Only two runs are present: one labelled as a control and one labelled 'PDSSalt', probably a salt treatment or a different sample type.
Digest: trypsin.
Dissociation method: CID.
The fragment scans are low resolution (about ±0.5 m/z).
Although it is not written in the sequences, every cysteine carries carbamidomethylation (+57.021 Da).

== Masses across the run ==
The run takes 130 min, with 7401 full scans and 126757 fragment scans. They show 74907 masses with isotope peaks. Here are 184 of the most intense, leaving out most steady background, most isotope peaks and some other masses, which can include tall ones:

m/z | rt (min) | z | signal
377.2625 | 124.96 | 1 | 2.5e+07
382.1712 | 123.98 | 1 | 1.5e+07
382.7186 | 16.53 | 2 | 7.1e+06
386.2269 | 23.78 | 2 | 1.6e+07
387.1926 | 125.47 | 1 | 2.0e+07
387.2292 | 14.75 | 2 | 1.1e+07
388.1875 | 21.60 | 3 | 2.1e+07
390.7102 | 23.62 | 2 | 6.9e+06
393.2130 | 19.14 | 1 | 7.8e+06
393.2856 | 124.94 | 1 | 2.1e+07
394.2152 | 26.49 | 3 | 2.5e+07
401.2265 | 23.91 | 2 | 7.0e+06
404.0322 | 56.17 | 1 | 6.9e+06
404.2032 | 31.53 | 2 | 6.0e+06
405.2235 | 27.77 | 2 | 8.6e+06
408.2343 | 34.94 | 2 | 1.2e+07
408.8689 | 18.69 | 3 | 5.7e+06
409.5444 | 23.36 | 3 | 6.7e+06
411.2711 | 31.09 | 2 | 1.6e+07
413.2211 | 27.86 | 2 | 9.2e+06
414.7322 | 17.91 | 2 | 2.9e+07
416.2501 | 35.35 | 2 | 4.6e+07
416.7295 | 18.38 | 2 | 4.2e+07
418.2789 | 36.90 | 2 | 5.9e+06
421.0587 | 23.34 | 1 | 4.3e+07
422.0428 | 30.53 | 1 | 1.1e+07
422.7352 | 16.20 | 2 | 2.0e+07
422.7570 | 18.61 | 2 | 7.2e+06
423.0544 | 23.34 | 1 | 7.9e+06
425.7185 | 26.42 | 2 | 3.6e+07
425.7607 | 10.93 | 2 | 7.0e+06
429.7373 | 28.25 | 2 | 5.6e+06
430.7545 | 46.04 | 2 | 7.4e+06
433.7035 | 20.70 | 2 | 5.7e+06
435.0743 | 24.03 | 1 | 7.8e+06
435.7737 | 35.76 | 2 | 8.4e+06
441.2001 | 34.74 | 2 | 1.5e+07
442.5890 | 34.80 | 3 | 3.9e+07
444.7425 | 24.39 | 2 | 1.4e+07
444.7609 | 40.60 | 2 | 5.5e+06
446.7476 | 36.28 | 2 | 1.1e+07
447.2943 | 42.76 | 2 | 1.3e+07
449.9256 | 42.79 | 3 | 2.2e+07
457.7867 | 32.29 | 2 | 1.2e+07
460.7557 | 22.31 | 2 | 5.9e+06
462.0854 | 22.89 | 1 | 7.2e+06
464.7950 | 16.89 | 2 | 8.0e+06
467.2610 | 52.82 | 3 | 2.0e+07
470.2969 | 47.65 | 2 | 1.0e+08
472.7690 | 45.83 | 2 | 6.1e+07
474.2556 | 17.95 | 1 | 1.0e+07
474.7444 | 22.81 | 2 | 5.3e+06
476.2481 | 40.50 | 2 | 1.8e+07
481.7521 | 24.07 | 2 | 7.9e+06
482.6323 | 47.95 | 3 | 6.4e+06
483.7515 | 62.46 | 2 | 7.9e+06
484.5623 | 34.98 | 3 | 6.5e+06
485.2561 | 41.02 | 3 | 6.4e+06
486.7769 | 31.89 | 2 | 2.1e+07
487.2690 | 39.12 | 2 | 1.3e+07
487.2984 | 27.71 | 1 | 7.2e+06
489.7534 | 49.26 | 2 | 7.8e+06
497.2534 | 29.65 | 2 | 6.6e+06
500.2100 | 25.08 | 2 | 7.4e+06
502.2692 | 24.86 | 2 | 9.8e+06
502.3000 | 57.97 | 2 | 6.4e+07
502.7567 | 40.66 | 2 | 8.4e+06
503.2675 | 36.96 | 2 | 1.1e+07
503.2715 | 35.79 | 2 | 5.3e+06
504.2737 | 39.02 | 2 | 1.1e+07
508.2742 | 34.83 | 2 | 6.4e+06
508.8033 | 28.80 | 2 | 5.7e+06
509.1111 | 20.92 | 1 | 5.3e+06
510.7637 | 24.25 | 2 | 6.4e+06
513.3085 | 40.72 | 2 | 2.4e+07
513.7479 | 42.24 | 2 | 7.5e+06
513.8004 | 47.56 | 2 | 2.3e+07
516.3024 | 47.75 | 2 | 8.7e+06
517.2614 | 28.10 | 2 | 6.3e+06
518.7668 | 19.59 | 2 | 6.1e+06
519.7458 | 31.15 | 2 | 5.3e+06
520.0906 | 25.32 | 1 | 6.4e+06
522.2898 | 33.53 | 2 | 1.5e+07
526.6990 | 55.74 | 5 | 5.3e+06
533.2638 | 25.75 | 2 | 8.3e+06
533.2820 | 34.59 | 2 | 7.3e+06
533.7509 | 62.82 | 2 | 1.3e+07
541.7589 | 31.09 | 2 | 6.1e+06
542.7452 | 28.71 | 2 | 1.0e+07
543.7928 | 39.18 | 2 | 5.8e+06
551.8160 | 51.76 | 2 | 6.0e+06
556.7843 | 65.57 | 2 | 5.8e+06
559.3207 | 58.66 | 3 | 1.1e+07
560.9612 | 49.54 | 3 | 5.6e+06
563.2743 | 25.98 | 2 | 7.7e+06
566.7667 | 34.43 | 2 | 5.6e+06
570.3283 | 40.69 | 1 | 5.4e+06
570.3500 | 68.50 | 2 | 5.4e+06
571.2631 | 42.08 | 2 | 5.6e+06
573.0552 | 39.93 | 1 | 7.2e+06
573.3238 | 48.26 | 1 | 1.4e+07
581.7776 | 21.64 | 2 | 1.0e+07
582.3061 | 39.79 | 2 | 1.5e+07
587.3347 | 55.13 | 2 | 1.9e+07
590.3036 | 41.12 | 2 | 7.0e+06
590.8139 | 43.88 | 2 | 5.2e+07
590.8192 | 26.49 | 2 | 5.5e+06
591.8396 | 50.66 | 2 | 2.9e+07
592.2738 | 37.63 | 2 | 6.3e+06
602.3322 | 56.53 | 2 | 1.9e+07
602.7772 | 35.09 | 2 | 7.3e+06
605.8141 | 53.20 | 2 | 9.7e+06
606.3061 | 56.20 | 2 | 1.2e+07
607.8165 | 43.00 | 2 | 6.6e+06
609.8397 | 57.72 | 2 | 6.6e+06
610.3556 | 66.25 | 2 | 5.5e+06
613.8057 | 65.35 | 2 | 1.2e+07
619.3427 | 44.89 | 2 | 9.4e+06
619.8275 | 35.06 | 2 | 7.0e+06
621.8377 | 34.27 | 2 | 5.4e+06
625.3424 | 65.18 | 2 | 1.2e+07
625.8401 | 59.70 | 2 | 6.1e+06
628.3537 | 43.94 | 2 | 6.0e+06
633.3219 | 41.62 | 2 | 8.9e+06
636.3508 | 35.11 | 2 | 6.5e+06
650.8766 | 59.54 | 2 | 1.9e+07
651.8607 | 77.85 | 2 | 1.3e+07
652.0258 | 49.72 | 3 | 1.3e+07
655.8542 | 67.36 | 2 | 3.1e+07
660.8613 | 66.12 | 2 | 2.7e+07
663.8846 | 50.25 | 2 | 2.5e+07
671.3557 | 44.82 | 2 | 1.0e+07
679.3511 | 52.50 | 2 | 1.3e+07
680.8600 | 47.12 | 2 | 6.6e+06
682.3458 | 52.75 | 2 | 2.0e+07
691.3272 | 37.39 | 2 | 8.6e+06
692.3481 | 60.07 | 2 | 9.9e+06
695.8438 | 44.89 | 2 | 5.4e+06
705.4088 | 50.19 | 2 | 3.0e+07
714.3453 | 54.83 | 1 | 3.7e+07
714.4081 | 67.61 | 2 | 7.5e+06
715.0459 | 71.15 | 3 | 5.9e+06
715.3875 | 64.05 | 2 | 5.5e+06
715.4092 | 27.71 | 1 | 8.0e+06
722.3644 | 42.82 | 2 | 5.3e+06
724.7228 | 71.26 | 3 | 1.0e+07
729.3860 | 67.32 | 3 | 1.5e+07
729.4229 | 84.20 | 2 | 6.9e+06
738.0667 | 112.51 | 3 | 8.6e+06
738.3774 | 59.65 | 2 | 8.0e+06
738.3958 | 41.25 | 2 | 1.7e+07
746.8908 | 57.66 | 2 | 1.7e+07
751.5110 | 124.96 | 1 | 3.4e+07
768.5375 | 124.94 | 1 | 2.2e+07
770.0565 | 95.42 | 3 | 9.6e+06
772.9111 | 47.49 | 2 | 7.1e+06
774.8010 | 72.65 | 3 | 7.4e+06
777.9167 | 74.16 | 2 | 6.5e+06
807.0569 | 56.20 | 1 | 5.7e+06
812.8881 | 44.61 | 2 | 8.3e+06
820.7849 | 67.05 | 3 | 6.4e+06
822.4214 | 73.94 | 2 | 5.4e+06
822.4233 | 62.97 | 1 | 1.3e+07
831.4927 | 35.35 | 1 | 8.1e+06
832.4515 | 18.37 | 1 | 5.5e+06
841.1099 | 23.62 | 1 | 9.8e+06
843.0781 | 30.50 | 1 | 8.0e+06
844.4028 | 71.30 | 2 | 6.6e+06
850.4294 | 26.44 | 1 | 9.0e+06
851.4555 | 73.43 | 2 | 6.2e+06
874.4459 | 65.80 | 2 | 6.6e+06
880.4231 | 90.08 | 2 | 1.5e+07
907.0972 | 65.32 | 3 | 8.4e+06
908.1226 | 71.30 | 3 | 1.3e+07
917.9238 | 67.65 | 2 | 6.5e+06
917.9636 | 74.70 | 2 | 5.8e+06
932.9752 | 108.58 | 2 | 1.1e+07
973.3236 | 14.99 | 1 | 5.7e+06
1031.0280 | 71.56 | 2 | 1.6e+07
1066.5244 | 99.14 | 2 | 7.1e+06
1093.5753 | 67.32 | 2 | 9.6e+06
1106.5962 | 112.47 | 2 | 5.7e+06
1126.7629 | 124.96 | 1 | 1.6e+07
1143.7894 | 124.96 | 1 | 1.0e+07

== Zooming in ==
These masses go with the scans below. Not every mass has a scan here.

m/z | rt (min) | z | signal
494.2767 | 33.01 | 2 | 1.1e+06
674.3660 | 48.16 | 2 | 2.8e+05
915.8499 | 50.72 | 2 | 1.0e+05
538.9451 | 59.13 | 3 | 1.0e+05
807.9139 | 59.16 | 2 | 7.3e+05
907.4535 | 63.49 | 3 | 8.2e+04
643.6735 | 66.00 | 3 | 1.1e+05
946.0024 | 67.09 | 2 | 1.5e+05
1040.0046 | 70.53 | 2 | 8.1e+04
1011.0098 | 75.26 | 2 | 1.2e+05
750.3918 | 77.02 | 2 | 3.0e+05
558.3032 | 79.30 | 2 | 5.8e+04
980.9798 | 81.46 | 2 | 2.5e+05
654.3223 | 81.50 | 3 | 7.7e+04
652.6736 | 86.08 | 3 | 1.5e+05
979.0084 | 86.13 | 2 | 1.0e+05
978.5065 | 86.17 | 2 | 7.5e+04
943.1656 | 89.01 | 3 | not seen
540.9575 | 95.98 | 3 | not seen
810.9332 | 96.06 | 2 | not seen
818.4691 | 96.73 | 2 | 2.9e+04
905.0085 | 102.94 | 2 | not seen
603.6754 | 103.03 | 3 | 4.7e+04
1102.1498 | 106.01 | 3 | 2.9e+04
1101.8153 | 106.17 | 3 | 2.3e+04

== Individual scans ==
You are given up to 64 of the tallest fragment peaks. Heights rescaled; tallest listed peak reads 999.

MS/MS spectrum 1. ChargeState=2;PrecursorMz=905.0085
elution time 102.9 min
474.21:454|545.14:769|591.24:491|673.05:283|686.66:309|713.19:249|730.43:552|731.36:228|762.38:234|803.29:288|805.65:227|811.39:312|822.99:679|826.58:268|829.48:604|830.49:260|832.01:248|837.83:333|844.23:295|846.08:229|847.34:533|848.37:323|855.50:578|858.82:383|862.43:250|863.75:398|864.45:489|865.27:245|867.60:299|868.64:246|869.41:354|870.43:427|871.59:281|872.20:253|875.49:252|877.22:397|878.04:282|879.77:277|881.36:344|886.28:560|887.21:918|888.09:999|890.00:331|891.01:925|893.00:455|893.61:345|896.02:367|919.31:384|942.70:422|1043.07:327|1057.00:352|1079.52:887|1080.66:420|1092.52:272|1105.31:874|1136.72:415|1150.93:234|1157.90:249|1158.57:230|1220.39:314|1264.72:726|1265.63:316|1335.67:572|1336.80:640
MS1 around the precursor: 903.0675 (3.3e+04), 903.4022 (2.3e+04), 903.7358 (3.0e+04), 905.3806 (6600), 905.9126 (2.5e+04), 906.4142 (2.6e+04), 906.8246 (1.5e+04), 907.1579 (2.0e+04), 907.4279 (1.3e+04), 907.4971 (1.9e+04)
Assigned peaks: 1079.52 b10 | 545.14 y5 | 1264.72 b12 | 829.48 y8 | 1335.67 b13 | 730.43 y7 | 474.21 y4 | 942.70 y9 | 1080.66 b10+i | 1136.72 b11 | 896.02 prec-H2O²⁺ | 1265.63 b12+i | 867.60 b8 | 830.49 y8+i | 713.19 y7-NH3 | 731.36 y7+i
Suggested sequence: ALLDVLEILVGQAPSDR
P(correct): 90%

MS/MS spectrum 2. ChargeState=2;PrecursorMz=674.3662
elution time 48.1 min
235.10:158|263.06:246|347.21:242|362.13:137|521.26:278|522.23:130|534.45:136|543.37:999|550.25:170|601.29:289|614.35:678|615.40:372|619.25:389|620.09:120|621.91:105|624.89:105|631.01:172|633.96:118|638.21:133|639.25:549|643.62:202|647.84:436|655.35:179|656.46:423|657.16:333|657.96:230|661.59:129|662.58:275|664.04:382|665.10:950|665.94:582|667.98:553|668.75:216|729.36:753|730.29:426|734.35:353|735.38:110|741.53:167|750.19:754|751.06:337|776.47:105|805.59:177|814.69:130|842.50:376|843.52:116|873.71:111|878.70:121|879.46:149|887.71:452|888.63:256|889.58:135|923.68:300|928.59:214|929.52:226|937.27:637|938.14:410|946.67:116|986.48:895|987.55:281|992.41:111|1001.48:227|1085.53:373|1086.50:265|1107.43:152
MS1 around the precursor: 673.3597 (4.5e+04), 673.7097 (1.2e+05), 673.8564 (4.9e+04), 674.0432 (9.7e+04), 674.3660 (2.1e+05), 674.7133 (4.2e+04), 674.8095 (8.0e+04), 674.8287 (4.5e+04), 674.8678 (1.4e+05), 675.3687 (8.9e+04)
Assigned peaks: 543.37 y11²⁺ | 665.10 prec-H2O²⁺ | 986.48 y10 | 729.36 y7 | 614.35 y6 | 730.29 y7+i | 619.25 b6 | 842.50 y8 | 1085.53 y11 | 734.35 b7 | 601.29 b6-H2O | 987.55 y10+i | 1086.50 y11+i | 263.06 b2 | 347.21 y3 | 1001.48 b10 | 929.52 y9 | 235.10 a2 | 362.13 b3 | 620.09 b6+i | 843.52 y8+i | 735.38 b7+i | 624.89 y12²⁺
Suggested sequence: VYVGSLDPAVTAR
P(correct): 99%

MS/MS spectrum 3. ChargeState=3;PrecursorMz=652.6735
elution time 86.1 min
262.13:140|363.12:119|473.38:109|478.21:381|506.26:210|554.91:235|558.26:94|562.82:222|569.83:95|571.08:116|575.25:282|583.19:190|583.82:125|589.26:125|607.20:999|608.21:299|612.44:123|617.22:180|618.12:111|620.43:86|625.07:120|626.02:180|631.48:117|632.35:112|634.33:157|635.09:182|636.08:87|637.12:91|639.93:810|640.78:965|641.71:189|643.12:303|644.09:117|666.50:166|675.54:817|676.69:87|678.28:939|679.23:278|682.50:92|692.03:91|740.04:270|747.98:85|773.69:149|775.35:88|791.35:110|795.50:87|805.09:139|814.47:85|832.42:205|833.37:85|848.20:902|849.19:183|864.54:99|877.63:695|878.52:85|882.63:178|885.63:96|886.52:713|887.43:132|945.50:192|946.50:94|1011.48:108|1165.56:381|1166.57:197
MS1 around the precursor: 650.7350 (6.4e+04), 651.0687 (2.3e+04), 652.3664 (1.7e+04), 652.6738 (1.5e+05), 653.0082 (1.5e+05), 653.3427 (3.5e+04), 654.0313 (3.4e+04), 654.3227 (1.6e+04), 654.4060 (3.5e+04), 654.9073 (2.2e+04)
Assigned peaks: 607.20 y5 | 678.28 y6 | 848.20 b16²⁺ or y8 | 675.54 b13²⁺ | 639.93 b12²⁺ | 886.52 y16²⁺ | 478.21 y4 | 1165.56 b11 | 608.21 y5+i | 575.25 b5 | 679.23 y6+i | 740.04 b14²⁺ | 554.91 b10²⁺ | 562.82 y10²⁺ | 506.26 y9²⁺ | 832.42 b8 | 1166.57 b11+i | 945.50 b9 | 583.19 b11²⁺ | 666.50 b13-H2O²⁺ | 262.13 y2 | 805.09 y15²⁺ | 589.26 y5-H2O | 612.44 y11²⁺ | 363.12 y3 | 791.35 y7 | 473.38 b9²⁺ | 1011.48 y9 | 558.26 b5-NH3 | 946.50 b9+i | 747.98 y14²⁺ | 833.37 b8+i
Suggested sequence: AIYNLGTVLYGLAEDTSR
P(correct): 99%

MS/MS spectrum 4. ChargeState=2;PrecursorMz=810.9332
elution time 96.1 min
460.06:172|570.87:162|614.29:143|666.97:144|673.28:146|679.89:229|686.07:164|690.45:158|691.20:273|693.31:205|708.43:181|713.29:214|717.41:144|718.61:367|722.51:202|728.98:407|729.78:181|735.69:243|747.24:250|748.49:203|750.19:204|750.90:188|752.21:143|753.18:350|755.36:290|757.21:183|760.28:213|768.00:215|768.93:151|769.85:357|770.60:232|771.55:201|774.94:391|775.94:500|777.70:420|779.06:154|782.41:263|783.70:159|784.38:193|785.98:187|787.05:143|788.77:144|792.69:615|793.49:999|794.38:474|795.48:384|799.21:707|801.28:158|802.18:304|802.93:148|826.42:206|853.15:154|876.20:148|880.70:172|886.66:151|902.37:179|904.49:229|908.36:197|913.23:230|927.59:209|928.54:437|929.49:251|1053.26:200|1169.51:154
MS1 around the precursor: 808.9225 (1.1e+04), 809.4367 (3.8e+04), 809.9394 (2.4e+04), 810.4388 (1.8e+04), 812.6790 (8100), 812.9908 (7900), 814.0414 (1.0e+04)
Assigned peaks: 718.61 y13²⁺ | 802.18 prec-H2O²⁺ | 713.29 b7 | 826.42 b8 | 908.36 y8 | 708.43 y6
Suggested sequence: ANPVALFLSSAMMLR
P(correct): 90%

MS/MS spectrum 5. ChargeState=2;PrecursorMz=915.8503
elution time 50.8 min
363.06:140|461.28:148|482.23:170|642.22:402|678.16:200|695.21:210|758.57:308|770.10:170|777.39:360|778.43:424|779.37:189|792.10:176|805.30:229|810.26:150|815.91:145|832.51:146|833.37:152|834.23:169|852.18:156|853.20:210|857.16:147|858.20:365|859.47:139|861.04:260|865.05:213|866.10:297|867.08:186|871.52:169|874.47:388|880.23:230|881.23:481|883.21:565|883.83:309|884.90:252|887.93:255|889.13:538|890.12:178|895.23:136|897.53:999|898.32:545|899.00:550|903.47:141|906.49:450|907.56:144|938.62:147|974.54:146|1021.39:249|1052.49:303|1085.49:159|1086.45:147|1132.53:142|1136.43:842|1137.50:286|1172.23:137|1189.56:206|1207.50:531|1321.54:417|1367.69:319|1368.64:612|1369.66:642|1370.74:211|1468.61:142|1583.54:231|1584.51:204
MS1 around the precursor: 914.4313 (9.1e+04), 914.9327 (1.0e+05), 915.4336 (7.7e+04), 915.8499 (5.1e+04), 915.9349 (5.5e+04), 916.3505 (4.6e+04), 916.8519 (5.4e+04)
Assigned peaks: 1136.43 y9 | 1207.50 y10 | 906.49 y7 | 1321.54 y11 | 642.22 y5 | 1137.50 y9+i | 1021.39 y8 | 1583.54 b13 or y13 | 805.30 y6 | 695.21 b6 | 1189.56 b10 or y10-H2O | 678.16 b6-NH3 | 482.23 y4 | 810.26 b7 | 907.56 y7+i | 1468.61 y12 | 363.06 b3
Suggested sequence: SCDFNADDTYCFSTK
P(correct): 99%

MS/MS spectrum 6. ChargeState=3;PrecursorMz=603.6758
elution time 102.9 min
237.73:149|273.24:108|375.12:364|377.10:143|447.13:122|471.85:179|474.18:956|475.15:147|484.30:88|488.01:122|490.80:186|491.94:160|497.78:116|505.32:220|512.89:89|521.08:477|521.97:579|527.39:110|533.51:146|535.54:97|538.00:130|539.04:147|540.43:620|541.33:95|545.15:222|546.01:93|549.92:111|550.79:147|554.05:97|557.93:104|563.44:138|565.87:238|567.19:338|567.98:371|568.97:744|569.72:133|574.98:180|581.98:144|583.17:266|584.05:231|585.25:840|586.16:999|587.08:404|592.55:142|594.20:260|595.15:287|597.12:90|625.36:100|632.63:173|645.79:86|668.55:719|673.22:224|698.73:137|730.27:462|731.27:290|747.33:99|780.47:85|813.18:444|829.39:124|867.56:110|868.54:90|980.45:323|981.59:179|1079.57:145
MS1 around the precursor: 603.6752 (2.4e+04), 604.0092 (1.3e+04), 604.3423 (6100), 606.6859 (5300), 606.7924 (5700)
Same neutral mass as scan 1, at another charge and at about the same time. Recurring here: scan 1's b8, b10, y4, y5, y7 and y8.
Assigned peaks: 474.18 y4 | 568.97 b11²⁺ | 668.55 b13²⁺ | 540.43 b10²⁺ | 730.27 y7 | 813.18 y15²⁺ | 980.45 b9 | 673.22 y6 | 545.15 y5 | 490.80 b9²⁺ | 471.85 y9²⁺ | 981.59 b9+i | 237.73 y4²⁺ | 475.15 y4+i | 1079.57 b10 | 377.10 y3 | 698.73 y13²⁺ | 829.39 y8 | 867.56 b8 | 273.24 y5²⁺ | 625.36 b6 | 546.01 y5+i
Suggested sequence: ALLDVLEILVGQAPSDR
P(correct): 99%

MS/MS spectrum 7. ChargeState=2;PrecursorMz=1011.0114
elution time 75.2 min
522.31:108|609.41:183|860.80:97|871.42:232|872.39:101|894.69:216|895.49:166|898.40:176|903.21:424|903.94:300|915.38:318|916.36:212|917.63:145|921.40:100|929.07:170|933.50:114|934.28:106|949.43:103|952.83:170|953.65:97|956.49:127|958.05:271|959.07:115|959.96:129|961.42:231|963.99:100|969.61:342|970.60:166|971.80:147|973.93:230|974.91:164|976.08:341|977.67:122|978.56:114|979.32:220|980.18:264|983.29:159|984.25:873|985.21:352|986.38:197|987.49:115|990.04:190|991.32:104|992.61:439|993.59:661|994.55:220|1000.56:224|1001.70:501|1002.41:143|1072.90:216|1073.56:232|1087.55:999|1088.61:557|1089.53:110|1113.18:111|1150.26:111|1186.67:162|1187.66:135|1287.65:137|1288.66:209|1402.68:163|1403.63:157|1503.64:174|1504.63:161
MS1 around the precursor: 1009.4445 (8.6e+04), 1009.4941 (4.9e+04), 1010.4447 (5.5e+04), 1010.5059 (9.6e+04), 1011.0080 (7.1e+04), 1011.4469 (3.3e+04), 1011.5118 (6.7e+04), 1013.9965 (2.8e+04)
Assigned peaks: 1087.55 y9 | 1088.61 y9+i | 1001.70 prec-H2O²⁺ | 903.21 y16²⁺ | 915.38 b9-H2O | 871.42 y7 | 1000.56 y8 | 609.41 y5 | 1503.64 y13 | 1402.68 y12 | 1186.67 y10 | 1504.63 y13+i | 1403.63 y12+i | 1287.65 y11 | 1187.66 y10+i | 959.96 y17²⁺ | 933.50 b9 | 522.31 y4 | 872.39 y7+i
Suggested sequence: TITSNTDTVSEYVSYLVK selected as M+1
P(correct): 99%

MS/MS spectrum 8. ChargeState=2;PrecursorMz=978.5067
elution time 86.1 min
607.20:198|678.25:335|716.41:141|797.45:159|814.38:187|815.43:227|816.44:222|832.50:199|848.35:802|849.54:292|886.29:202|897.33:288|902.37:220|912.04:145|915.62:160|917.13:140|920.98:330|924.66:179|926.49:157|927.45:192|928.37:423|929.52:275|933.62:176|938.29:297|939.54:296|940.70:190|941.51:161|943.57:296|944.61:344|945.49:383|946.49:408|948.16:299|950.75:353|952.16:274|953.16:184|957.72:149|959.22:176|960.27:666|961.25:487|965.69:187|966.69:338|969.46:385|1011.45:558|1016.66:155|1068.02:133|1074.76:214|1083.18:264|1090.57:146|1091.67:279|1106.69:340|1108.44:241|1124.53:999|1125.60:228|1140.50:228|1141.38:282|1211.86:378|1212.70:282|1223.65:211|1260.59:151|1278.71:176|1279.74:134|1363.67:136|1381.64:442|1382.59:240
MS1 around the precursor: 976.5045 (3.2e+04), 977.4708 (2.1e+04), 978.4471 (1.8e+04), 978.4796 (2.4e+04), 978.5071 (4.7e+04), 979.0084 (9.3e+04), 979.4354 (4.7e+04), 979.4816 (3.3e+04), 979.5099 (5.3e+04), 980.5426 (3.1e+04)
Same neutral mass as scan 3, in a different charge state and at about the same time. The peaks in common include that scan's b8, b9, y5, y6 and y9.
Assigned peaks: 1124.53 y10 | 848.35 y8 | 1011.45 y9 | 1381.64 y13 | 969.46 prec-H2O²⁺ | 945.49 b9 | 678.25 y6 | 849.54 y8+i | 1382.59 y13+i | 1125.60 y10+i | 815.43 b8-NH3 | 1223.65 y11 | 832.50 b8 | 607.20 y5 | 927.45 b9-H2O | 814.38 b8-H2O | 1278.71 b12 | 1260.59 b12-H2O | 1090.57 b10-H2O | 716.41 b7-NH3 | 1363.67 y13-H2O | 1279.74 b12+i
Suggested sequence: AIYNLGTVLYGLAEDTSR
P(correct): 90%

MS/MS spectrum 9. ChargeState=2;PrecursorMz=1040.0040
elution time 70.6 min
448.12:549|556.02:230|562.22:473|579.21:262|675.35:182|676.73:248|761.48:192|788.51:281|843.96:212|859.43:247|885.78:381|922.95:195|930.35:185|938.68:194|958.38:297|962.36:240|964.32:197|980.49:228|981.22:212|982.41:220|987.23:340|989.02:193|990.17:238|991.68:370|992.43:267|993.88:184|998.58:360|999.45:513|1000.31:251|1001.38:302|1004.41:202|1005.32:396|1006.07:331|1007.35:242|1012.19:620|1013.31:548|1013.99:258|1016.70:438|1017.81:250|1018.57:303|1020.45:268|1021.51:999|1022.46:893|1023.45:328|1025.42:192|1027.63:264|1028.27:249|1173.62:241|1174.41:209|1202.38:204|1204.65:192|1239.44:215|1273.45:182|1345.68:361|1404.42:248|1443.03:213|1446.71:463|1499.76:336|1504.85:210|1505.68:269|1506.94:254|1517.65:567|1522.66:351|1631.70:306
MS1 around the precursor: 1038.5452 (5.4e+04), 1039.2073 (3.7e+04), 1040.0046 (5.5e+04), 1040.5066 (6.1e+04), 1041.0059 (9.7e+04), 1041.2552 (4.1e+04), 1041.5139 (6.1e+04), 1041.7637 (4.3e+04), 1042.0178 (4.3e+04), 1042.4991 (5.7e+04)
Assigned peaks: 1021.51 b10 | 1517.65 b15 | 448.12 y4 | 562.22 y5 | 1446.71 y14 | 1345.68 y13 | 1631.70 b16 | 788.51 y7 or y15²⁺ | 859.43 y8 | 1173.62 y11 | 1202.38 b12-H2O | 675.35 y6 | 1273.45 b13-H2O
Suggested sequence: EFGGLETGDDQAALLNPGFK
P(correct): 99%

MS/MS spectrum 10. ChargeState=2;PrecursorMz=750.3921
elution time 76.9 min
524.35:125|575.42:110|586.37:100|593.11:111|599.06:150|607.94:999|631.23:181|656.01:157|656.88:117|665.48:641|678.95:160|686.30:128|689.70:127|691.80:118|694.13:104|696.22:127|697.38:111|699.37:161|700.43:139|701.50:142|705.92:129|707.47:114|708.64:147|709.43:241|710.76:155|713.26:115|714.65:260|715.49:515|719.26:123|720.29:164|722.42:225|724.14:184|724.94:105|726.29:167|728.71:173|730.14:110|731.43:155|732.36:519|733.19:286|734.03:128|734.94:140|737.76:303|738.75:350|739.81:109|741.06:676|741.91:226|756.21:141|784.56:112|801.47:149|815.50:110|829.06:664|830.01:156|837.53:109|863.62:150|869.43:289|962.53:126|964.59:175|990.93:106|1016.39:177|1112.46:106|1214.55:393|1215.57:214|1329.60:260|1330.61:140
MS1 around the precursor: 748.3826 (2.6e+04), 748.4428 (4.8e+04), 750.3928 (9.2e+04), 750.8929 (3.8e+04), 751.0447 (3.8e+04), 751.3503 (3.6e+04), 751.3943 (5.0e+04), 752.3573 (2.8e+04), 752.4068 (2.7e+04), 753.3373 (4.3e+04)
Assigned peaks: 607.94 y10²⁺ | 741.06 prec-H2O²⁺ | 665.48 y11²⁺ | 1214.55 y10 | 869.43 y7 | 1329.60 y11 | 1215.57 y10+i | 631.23 b6 | 1016.39 y8 | 726.29 b7-H2O | 699.37 y5 | 801.47 b8 | 756.21 y6 | 1330.61 y11+i
Suggested sequence: VADPTFLGYFIEK
P(correct): 99%

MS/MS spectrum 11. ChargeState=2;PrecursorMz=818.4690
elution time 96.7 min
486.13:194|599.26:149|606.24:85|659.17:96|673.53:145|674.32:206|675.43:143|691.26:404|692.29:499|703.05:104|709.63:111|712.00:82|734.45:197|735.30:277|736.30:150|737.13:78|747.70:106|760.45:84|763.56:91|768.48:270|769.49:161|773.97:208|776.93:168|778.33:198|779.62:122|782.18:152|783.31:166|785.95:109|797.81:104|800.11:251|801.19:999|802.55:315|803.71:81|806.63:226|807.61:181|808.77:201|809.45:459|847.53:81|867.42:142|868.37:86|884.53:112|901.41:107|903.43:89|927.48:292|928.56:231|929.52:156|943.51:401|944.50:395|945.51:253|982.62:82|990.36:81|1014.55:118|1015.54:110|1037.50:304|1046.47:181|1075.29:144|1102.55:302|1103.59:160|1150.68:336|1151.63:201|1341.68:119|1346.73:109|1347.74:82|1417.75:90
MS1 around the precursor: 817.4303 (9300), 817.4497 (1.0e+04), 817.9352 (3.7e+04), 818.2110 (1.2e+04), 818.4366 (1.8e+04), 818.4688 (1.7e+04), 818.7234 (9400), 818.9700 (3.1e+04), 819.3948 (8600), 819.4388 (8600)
Assigned peaks: 809.45 prec-H2O²⁺ | 1150.68 b12 | 1037.50 b11 | 1151.63 b12+i | 486.13 y5 | 599.26 y6 | 867.42 b9 | 1346.73 b14 | 1417.75 b15 | 868.37 b9+i | 1347.74 b14+i
Suggested sequence: GVAGVIQELGLLPVAEA
P(correct): 90%

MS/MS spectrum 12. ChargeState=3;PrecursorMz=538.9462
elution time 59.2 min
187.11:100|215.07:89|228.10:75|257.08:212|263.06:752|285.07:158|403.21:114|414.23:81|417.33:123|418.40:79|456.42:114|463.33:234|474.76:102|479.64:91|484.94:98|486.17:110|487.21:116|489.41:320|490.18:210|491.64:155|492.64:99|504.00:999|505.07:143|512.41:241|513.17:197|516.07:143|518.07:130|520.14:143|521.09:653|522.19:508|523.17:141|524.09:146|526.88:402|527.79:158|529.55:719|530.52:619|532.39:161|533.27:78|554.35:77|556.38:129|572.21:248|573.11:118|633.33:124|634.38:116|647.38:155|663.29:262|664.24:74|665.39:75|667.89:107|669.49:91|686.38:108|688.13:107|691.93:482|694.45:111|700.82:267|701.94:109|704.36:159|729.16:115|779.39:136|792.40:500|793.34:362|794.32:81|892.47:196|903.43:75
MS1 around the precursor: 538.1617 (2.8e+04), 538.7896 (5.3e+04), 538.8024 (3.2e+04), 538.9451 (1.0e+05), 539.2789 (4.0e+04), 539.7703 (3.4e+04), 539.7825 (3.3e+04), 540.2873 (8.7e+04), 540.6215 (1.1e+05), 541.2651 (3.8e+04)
Assigned peaks: 504.00 y4 | 700.82 y12²⁺ | 572.21 b5 | 704.36 y6 | 491.64 b9²⁺ | 505.07 y4+i | 556.38 b10²⁺ | 633.33 y5 | 417.33 y7²⁺ | 573.11 b5+i | 487.21 y4-NH3 | 456.42 b8²⁺ | 403.21 y3 | 486.17 y4-H2O | 187.11 a2 | 669.49 b6 | 215.07 b2 | 554.35 b5-H2O
Suggested sequence: TLDEIPLEAETVER
P(correct): 99%

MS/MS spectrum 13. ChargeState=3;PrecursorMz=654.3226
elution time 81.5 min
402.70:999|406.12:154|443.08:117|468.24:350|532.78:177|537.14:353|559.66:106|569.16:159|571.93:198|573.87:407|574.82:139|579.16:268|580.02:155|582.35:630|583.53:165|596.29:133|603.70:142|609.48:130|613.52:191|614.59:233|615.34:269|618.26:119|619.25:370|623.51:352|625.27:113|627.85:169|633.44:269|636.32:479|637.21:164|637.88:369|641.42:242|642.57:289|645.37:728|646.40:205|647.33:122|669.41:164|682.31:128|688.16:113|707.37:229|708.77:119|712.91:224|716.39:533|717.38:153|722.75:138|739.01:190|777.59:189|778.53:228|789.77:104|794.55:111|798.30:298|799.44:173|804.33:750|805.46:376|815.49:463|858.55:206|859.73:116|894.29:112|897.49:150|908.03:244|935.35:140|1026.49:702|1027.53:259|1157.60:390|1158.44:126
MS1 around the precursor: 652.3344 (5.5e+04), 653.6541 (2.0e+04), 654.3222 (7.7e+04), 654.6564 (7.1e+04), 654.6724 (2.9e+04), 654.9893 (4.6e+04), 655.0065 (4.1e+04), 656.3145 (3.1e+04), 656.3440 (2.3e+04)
Assigned peaks: 402.70 y7²⁺ | 804.33 y7 | 1026.49 b9 | 582.35 y10²⁺ | 1157.60 b10 | 805.46 y7+i | 537.14 y4 | 468.24 y8²⁺ | 798.30 b7 | 579.16 b10²⁺ | 1027.53 b9+i | 707.37 y6 | 778.53 b14²⁺ | 712.91 b13²⁺ | 739.01 y13²⁺ | 532.78 y9²⁺ | 799.44 b7+i | 627.85 b11²⁺ | 669.41 b6 | 406.12 y3 | 897.49 b8 | 935.35 y8 | 682.31 y12²⁺ | 1158.44 b10+i
Suggested sequence: LELELAEVEMPGLMACR
P(correct): 99%

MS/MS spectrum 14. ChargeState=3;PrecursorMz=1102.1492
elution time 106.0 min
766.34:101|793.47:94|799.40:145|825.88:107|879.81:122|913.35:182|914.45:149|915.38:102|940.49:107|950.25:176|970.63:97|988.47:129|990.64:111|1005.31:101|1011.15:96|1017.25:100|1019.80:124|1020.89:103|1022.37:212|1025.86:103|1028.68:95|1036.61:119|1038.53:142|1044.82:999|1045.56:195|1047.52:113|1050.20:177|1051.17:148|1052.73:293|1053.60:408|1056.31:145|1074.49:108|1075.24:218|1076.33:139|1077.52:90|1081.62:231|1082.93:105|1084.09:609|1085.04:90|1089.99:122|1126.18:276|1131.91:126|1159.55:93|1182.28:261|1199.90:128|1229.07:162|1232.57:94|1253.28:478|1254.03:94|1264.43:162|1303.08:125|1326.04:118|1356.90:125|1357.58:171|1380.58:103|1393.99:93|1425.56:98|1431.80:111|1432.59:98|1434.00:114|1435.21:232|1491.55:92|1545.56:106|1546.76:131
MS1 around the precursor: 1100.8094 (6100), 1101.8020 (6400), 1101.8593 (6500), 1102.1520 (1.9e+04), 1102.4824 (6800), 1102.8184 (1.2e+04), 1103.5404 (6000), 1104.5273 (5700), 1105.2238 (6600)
Assigned peaks: 1253.28 y23²⁺ | 1075.24 y19²⁺ | 913.35 y7 | 799.40 b10 | 1038.53 b23²⁺ | 1545.56 b18 | 766.34 y6
Suggested sequence: LASGGGPDGSPDSGGDFAGDNPFSDIFTDIFDR selected as M+1
P(correct): 90%

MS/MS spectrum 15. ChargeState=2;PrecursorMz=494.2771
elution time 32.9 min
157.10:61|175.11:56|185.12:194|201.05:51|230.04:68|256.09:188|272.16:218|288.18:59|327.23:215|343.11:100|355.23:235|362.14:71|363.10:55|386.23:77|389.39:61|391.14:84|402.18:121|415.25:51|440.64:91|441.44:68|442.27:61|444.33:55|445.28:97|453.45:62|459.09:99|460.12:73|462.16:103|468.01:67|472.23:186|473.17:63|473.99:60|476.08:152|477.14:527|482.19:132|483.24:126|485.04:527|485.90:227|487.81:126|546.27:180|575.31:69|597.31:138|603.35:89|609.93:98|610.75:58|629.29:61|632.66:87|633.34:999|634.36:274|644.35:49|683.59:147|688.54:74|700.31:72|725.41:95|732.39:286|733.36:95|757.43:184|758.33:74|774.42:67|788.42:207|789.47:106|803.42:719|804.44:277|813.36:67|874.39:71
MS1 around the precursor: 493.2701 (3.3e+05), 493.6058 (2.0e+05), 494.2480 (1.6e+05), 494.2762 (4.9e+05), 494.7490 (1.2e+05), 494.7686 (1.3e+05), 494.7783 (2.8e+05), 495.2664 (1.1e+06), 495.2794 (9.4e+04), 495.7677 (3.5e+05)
Assigned peaks: 633.34 y5 | 803.42 y7 | 485.04 prec-H2O²⁺ | 732.39 y6 | 804.44 y7+i | 634.36 y5+i | 355.23 b4 | 327.23 a4 | 185.12 b2 | 256.09 b3 | 546.27 y4 | 402.18 y7²⁺ | 733.36 y6+i | 700.31 b7 | 874.39 y8 | 813.36 b8 | 442.27 b5 | 288.18 y2 | 175.11 y1
Suggested sequence: LAAVSEEIR
P(correct): 99%

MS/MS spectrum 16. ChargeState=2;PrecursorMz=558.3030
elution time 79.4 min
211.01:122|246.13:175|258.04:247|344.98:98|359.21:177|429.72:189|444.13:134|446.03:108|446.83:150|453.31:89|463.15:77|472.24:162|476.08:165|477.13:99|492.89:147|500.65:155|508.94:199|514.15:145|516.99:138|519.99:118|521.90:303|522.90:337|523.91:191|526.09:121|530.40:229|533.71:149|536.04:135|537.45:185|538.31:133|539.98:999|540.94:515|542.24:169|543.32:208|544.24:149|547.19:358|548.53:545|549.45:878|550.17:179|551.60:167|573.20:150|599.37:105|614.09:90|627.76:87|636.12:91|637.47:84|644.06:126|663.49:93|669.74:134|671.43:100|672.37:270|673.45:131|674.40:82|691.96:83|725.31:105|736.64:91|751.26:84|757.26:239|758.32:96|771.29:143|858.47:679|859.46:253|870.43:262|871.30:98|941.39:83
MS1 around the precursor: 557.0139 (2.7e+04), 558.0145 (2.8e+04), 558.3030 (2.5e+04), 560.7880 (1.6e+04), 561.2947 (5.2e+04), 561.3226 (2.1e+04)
Assigned peaks: 549.45 prec-H2O²⁺ | 858.47 y7 | 522.90 y8²⁺ | 672.37 y6 | 870.43 b7 | 859.46 y7+i | 258.04 b2 | 757.26 b6 | 543.32 y5 | 429.72 y7²⁺ | 359.21 y3 | 246.13 y2 | 472.24 y4 | 573.20 b4 | 444.13 b3 | 673.45 y6+i | 871.30 b7+i | 758.32 b6+i | 941.39 b8
Suggested sequence: AWWEALLAR
P(correct): 99%

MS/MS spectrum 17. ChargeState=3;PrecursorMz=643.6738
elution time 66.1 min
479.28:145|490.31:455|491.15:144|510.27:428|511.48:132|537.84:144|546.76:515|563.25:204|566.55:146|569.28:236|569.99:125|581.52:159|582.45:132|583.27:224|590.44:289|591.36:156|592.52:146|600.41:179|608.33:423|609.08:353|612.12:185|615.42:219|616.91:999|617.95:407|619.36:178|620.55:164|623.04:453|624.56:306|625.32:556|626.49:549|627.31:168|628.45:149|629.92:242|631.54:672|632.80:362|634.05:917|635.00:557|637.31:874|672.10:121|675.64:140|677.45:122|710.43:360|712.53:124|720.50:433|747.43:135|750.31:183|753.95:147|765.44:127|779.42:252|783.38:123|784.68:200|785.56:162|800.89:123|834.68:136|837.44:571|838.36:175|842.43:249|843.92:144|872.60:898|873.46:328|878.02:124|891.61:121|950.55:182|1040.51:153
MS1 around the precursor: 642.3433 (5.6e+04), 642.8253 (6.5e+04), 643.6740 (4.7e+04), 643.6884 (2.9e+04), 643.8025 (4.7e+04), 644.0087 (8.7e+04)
Assigned peaks: 872.60 y16²⁺ | 637.31 y5 | 837.44 y7 | 546.76 b11²⁺ | 490.31 y4 or b10²⁺ | 720.50 b14²⁺ | 510.27 b5 | 710.43 y13²⁺ | 590.44 b12²⁺ or b6-NH3 | 842.43 b16²⁺ | 750.31 y6 | 950.55 y8 | 838.36 y7+i | 747.43 b8-H2O | 765.44 b8 | 878.02 b17²⁺
Suggested sequence: GQKPVPGTDVISLFEDAR
P(correct): 99%

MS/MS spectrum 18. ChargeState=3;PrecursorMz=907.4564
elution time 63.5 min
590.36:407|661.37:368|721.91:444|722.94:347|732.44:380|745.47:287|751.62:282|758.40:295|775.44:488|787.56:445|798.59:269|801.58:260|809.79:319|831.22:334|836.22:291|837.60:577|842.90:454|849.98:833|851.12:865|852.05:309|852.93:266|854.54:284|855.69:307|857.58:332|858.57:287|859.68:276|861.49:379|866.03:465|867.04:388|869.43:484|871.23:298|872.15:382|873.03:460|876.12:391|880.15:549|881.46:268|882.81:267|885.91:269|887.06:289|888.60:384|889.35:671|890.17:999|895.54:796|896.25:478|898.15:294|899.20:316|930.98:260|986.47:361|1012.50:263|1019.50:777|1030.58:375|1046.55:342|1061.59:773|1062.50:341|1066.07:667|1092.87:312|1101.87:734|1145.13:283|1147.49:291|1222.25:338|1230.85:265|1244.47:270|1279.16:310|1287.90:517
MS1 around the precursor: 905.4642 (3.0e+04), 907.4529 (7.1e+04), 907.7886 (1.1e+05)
Assigned peaks: 1019.50 y11 | 1101.87 b21²⁺ | 1066.07 b20²⁺ | 880.15 b16²⁺ | 1287.90 b25²⁺ | 787.56 b14²⁺ | 590.36 y6 | 732.44 y8 | 861.49 y9 | 1030.58 b19²⁺ | 661.37 y7 | 809.79 y16²⁺ | 1147.49 y12 | 745.47 y15²⁺ | 1145.13 b22²⁺
Suggested sequence: VSSVFHQAFVEVNEQGTEAAASTAIK
P(correct): 99%

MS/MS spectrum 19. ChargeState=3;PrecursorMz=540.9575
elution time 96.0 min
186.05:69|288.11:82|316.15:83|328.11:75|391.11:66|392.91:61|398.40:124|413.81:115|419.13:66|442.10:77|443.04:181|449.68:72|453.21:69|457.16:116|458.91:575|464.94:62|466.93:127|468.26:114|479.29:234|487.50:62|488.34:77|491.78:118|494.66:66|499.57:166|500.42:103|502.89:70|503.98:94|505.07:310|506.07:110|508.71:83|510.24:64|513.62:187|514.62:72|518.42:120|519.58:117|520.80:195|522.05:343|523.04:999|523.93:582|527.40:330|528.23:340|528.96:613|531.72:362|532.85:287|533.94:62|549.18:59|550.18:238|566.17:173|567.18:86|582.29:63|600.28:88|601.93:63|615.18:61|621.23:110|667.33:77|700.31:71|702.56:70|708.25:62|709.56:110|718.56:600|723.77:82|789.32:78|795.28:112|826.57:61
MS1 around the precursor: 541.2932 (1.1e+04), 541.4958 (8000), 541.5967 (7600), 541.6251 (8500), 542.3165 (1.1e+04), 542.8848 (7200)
The same neutral mass as scan 4, at another charge and at about the same time. Recurring here: scan 4's b8, y6 and y13²⁺.
Assigned peaks: 718.56 y13²⁺ | 528.23 y9²⁺ | 527.40 b11-H2O²⁺ | 550.18 y4 | 566.17 b6 | 398.40 y7²⁺ | 491.78 b10-H2O²⁺ | 457.16 b9²⁺ | 413.81 b8²⁺ | 795.28 y7 | 621.23 y5 | 709.56 y13-H2O²⁺ | 567.18 b6+i | 723.77 b14²⁺ | 288.11 y2 | 667.33 b13²⁺ | 186.05 b2 | 453.21 b5 | 419.13 y3 | 601.93 b12²⁺ | 708.25 y6 | 826.57 b8
Suggested sequence: ANPVALFLSSAMMLR
P(correct): 99%

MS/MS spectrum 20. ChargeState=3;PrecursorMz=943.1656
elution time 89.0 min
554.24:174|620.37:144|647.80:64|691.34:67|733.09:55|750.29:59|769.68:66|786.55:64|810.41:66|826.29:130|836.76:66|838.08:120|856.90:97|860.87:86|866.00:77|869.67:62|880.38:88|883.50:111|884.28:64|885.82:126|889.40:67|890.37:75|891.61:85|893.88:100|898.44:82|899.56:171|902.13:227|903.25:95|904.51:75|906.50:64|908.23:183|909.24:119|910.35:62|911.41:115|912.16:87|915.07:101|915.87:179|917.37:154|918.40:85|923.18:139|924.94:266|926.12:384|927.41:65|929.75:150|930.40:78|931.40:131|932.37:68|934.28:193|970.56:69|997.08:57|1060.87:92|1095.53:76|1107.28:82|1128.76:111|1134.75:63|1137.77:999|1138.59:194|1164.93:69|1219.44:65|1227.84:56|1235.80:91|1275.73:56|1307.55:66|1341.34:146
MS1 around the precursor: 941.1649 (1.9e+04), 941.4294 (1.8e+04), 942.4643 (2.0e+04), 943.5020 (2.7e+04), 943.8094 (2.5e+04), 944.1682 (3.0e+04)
Assigned peaks: 1137.77 y22²⁺ | 554.24 b5 or y10²⁺ | 1341.34 b26²⁺ | 620.37 y5 | 1128.76 y22-H2O²⁺ | 860.87 b17²⁺ | 1095.53 b22-H2O²⁺ | 691.34 y6 | 810.41 y15²⁺ | 750.29 b7
Suggested sequence: LLDLVPVSGNTVVDIGQDEATACSLLK
P(correct): 85%

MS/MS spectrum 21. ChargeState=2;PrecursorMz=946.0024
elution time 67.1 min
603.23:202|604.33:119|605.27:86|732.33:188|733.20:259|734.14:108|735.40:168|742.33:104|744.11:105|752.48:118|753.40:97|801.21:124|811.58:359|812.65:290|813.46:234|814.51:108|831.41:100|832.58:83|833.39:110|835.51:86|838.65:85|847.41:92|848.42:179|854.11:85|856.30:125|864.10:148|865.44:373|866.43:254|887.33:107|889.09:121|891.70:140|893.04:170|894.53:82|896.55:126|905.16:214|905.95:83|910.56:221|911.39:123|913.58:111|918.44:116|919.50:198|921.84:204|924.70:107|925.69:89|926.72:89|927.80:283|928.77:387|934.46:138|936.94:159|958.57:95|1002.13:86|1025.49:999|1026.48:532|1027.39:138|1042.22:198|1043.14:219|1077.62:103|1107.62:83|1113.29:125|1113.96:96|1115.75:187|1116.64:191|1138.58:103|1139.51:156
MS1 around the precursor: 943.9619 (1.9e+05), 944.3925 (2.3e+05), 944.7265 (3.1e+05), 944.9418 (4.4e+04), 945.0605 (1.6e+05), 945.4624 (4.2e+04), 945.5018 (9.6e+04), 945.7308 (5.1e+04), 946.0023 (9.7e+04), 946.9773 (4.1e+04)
Assigned peaks: 1025.49 y9 | 1026.48 y9+i | 928.77 y8 | 865.44 b8 | 866.43 b8+i | 848.42 b8-NH3 | 735.40 b7-NH3 | 752.48 b7 | 742.33 y6 | 1138.58 y10 | 1077.62 b10 | 847.41 b8-H2O
Suggested sequence: LPQGDQLIPDAPELVER selected as M+1
P(correct): 90%

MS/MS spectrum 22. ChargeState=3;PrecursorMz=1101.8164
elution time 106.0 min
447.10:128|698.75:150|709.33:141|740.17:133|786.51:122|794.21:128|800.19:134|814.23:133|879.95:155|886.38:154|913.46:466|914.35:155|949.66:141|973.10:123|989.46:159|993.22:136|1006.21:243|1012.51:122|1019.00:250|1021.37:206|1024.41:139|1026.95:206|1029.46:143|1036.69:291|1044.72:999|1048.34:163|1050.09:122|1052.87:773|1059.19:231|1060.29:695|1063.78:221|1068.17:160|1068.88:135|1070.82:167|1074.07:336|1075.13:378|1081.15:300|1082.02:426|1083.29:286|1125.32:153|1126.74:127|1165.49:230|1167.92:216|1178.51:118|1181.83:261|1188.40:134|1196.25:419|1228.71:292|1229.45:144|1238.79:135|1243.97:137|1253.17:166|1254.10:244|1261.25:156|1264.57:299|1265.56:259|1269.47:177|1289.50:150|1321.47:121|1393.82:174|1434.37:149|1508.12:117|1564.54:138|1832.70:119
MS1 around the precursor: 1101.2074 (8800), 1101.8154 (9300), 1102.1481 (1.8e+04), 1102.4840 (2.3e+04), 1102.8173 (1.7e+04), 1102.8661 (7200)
Assigned peaks: 913.46 y7 | 1082.02 b24²⁺ | 1196.25 b26²⁺ | 1075.13 y19²⁺ | 1228.71 y10 | 1253.17 y23²⁺ | 914.35 y7+i | 879.95 y15²⁺ | 1434.37 b30²⁺ | 794.21 y13²⁺
Suggested sequence: LASGGGPDGSPDSGGDFAGDNPFSDIFTDIFDR
P(correct): 60%

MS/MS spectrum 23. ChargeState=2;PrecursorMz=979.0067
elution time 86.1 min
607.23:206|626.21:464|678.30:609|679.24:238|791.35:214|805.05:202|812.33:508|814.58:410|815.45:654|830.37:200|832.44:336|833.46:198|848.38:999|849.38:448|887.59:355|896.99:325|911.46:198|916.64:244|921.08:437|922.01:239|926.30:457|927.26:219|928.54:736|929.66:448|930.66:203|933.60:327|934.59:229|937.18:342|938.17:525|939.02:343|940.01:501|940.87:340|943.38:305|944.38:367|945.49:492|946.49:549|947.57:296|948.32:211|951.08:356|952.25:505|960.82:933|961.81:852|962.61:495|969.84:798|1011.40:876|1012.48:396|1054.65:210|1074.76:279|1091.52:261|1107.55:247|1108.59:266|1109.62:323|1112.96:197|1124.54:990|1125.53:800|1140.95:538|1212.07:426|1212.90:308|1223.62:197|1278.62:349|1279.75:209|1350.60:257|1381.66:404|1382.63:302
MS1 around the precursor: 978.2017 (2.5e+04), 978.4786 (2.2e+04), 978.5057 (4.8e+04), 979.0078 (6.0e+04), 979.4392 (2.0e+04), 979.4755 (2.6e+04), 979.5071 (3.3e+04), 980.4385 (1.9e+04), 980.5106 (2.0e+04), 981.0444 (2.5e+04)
Assigned peaks: 848.38 y8 | 1124.54 y10 | 1011.40 y9 | 1125.53 y10+i | 969.84 prec-H2O²⁺ | 815.45 b8-NH3 | 678.30 y6 | 945.49 b9 | 849.38 y8+i | 1381.66 y13 | 1012.48 y9+i | 1278.62 b12 | 832.44 b8 | 1382.63 y13+i | 1108.59 b10 | 1091.52 b10-NH3 | 1107.55 y10-NH3 | 679.24 y6+i | 791.35 y7 | 1279.75 b12+i | 607.23 y5 | 805.05 y15²⁺ | 830.37 y8-H2O | 833.46 b8+i | 1223.62 y11
Suggested sequence: AIYNLGTVLYGLAEDTSR selected as M+1
P(correct): 98%

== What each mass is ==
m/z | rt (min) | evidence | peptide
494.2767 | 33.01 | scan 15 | LAAVSEEIR
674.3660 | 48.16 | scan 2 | VYVGSLDPAVTAR
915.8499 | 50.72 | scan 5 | SCDFNADDTYCFSTK
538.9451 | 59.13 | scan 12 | TLDEIPLEAETVER
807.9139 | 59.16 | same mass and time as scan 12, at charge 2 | TLDEIPLEAETVER
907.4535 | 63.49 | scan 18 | VSSVFHQAFVEVNEQGTEAAASTAIK
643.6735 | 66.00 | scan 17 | GQKPVPGTDVISLFEDAR
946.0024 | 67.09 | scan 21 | LPQGDQLIPDAPELVER selected as M+1
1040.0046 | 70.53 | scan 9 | EFGGLETGDDQAALLNPGFK
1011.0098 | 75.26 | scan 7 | TITSNTDTVSEYVSYLVK selected as M+1
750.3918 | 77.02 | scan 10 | VADPTFLGYFIEK
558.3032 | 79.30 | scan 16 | AWWEALLAR
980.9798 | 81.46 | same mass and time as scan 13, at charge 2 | LELELAEVEMPGLMACR
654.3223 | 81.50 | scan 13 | LELELAEVEMPGLMACR
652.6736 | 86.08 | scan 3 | AIYNLGTVLYGLAEDTSR
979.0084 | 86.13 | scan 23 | AIYNLGTVLYGLAEDTSR selected as M+1
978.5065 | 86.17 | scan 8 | AIYNLGTVLYGLAEDTSR
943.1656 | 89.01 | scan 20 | LLDLVPVSGNTVVDIGQDEATACSLLK
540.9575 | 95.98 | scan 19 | ANPVALFLSSAMMLR
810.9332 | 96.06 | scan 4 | ANPVALFLSSAMMLR
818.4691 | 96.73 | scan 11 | GVAGVIQELGLLPVAEA
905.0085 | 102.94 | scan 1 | ALLDVLEILVGQAPSDR
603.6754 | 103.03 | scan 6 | ALLDVLEILVGQAPSDR
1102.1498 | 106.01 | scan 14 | LASGGGPDGSPDSGGDFAGDNPFSDIFTDIFDR selected as M+1
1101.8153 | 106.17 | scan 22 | LASGGGPDGSPDSGGDFAGDNPFSDIFTDIFDR (uncertain)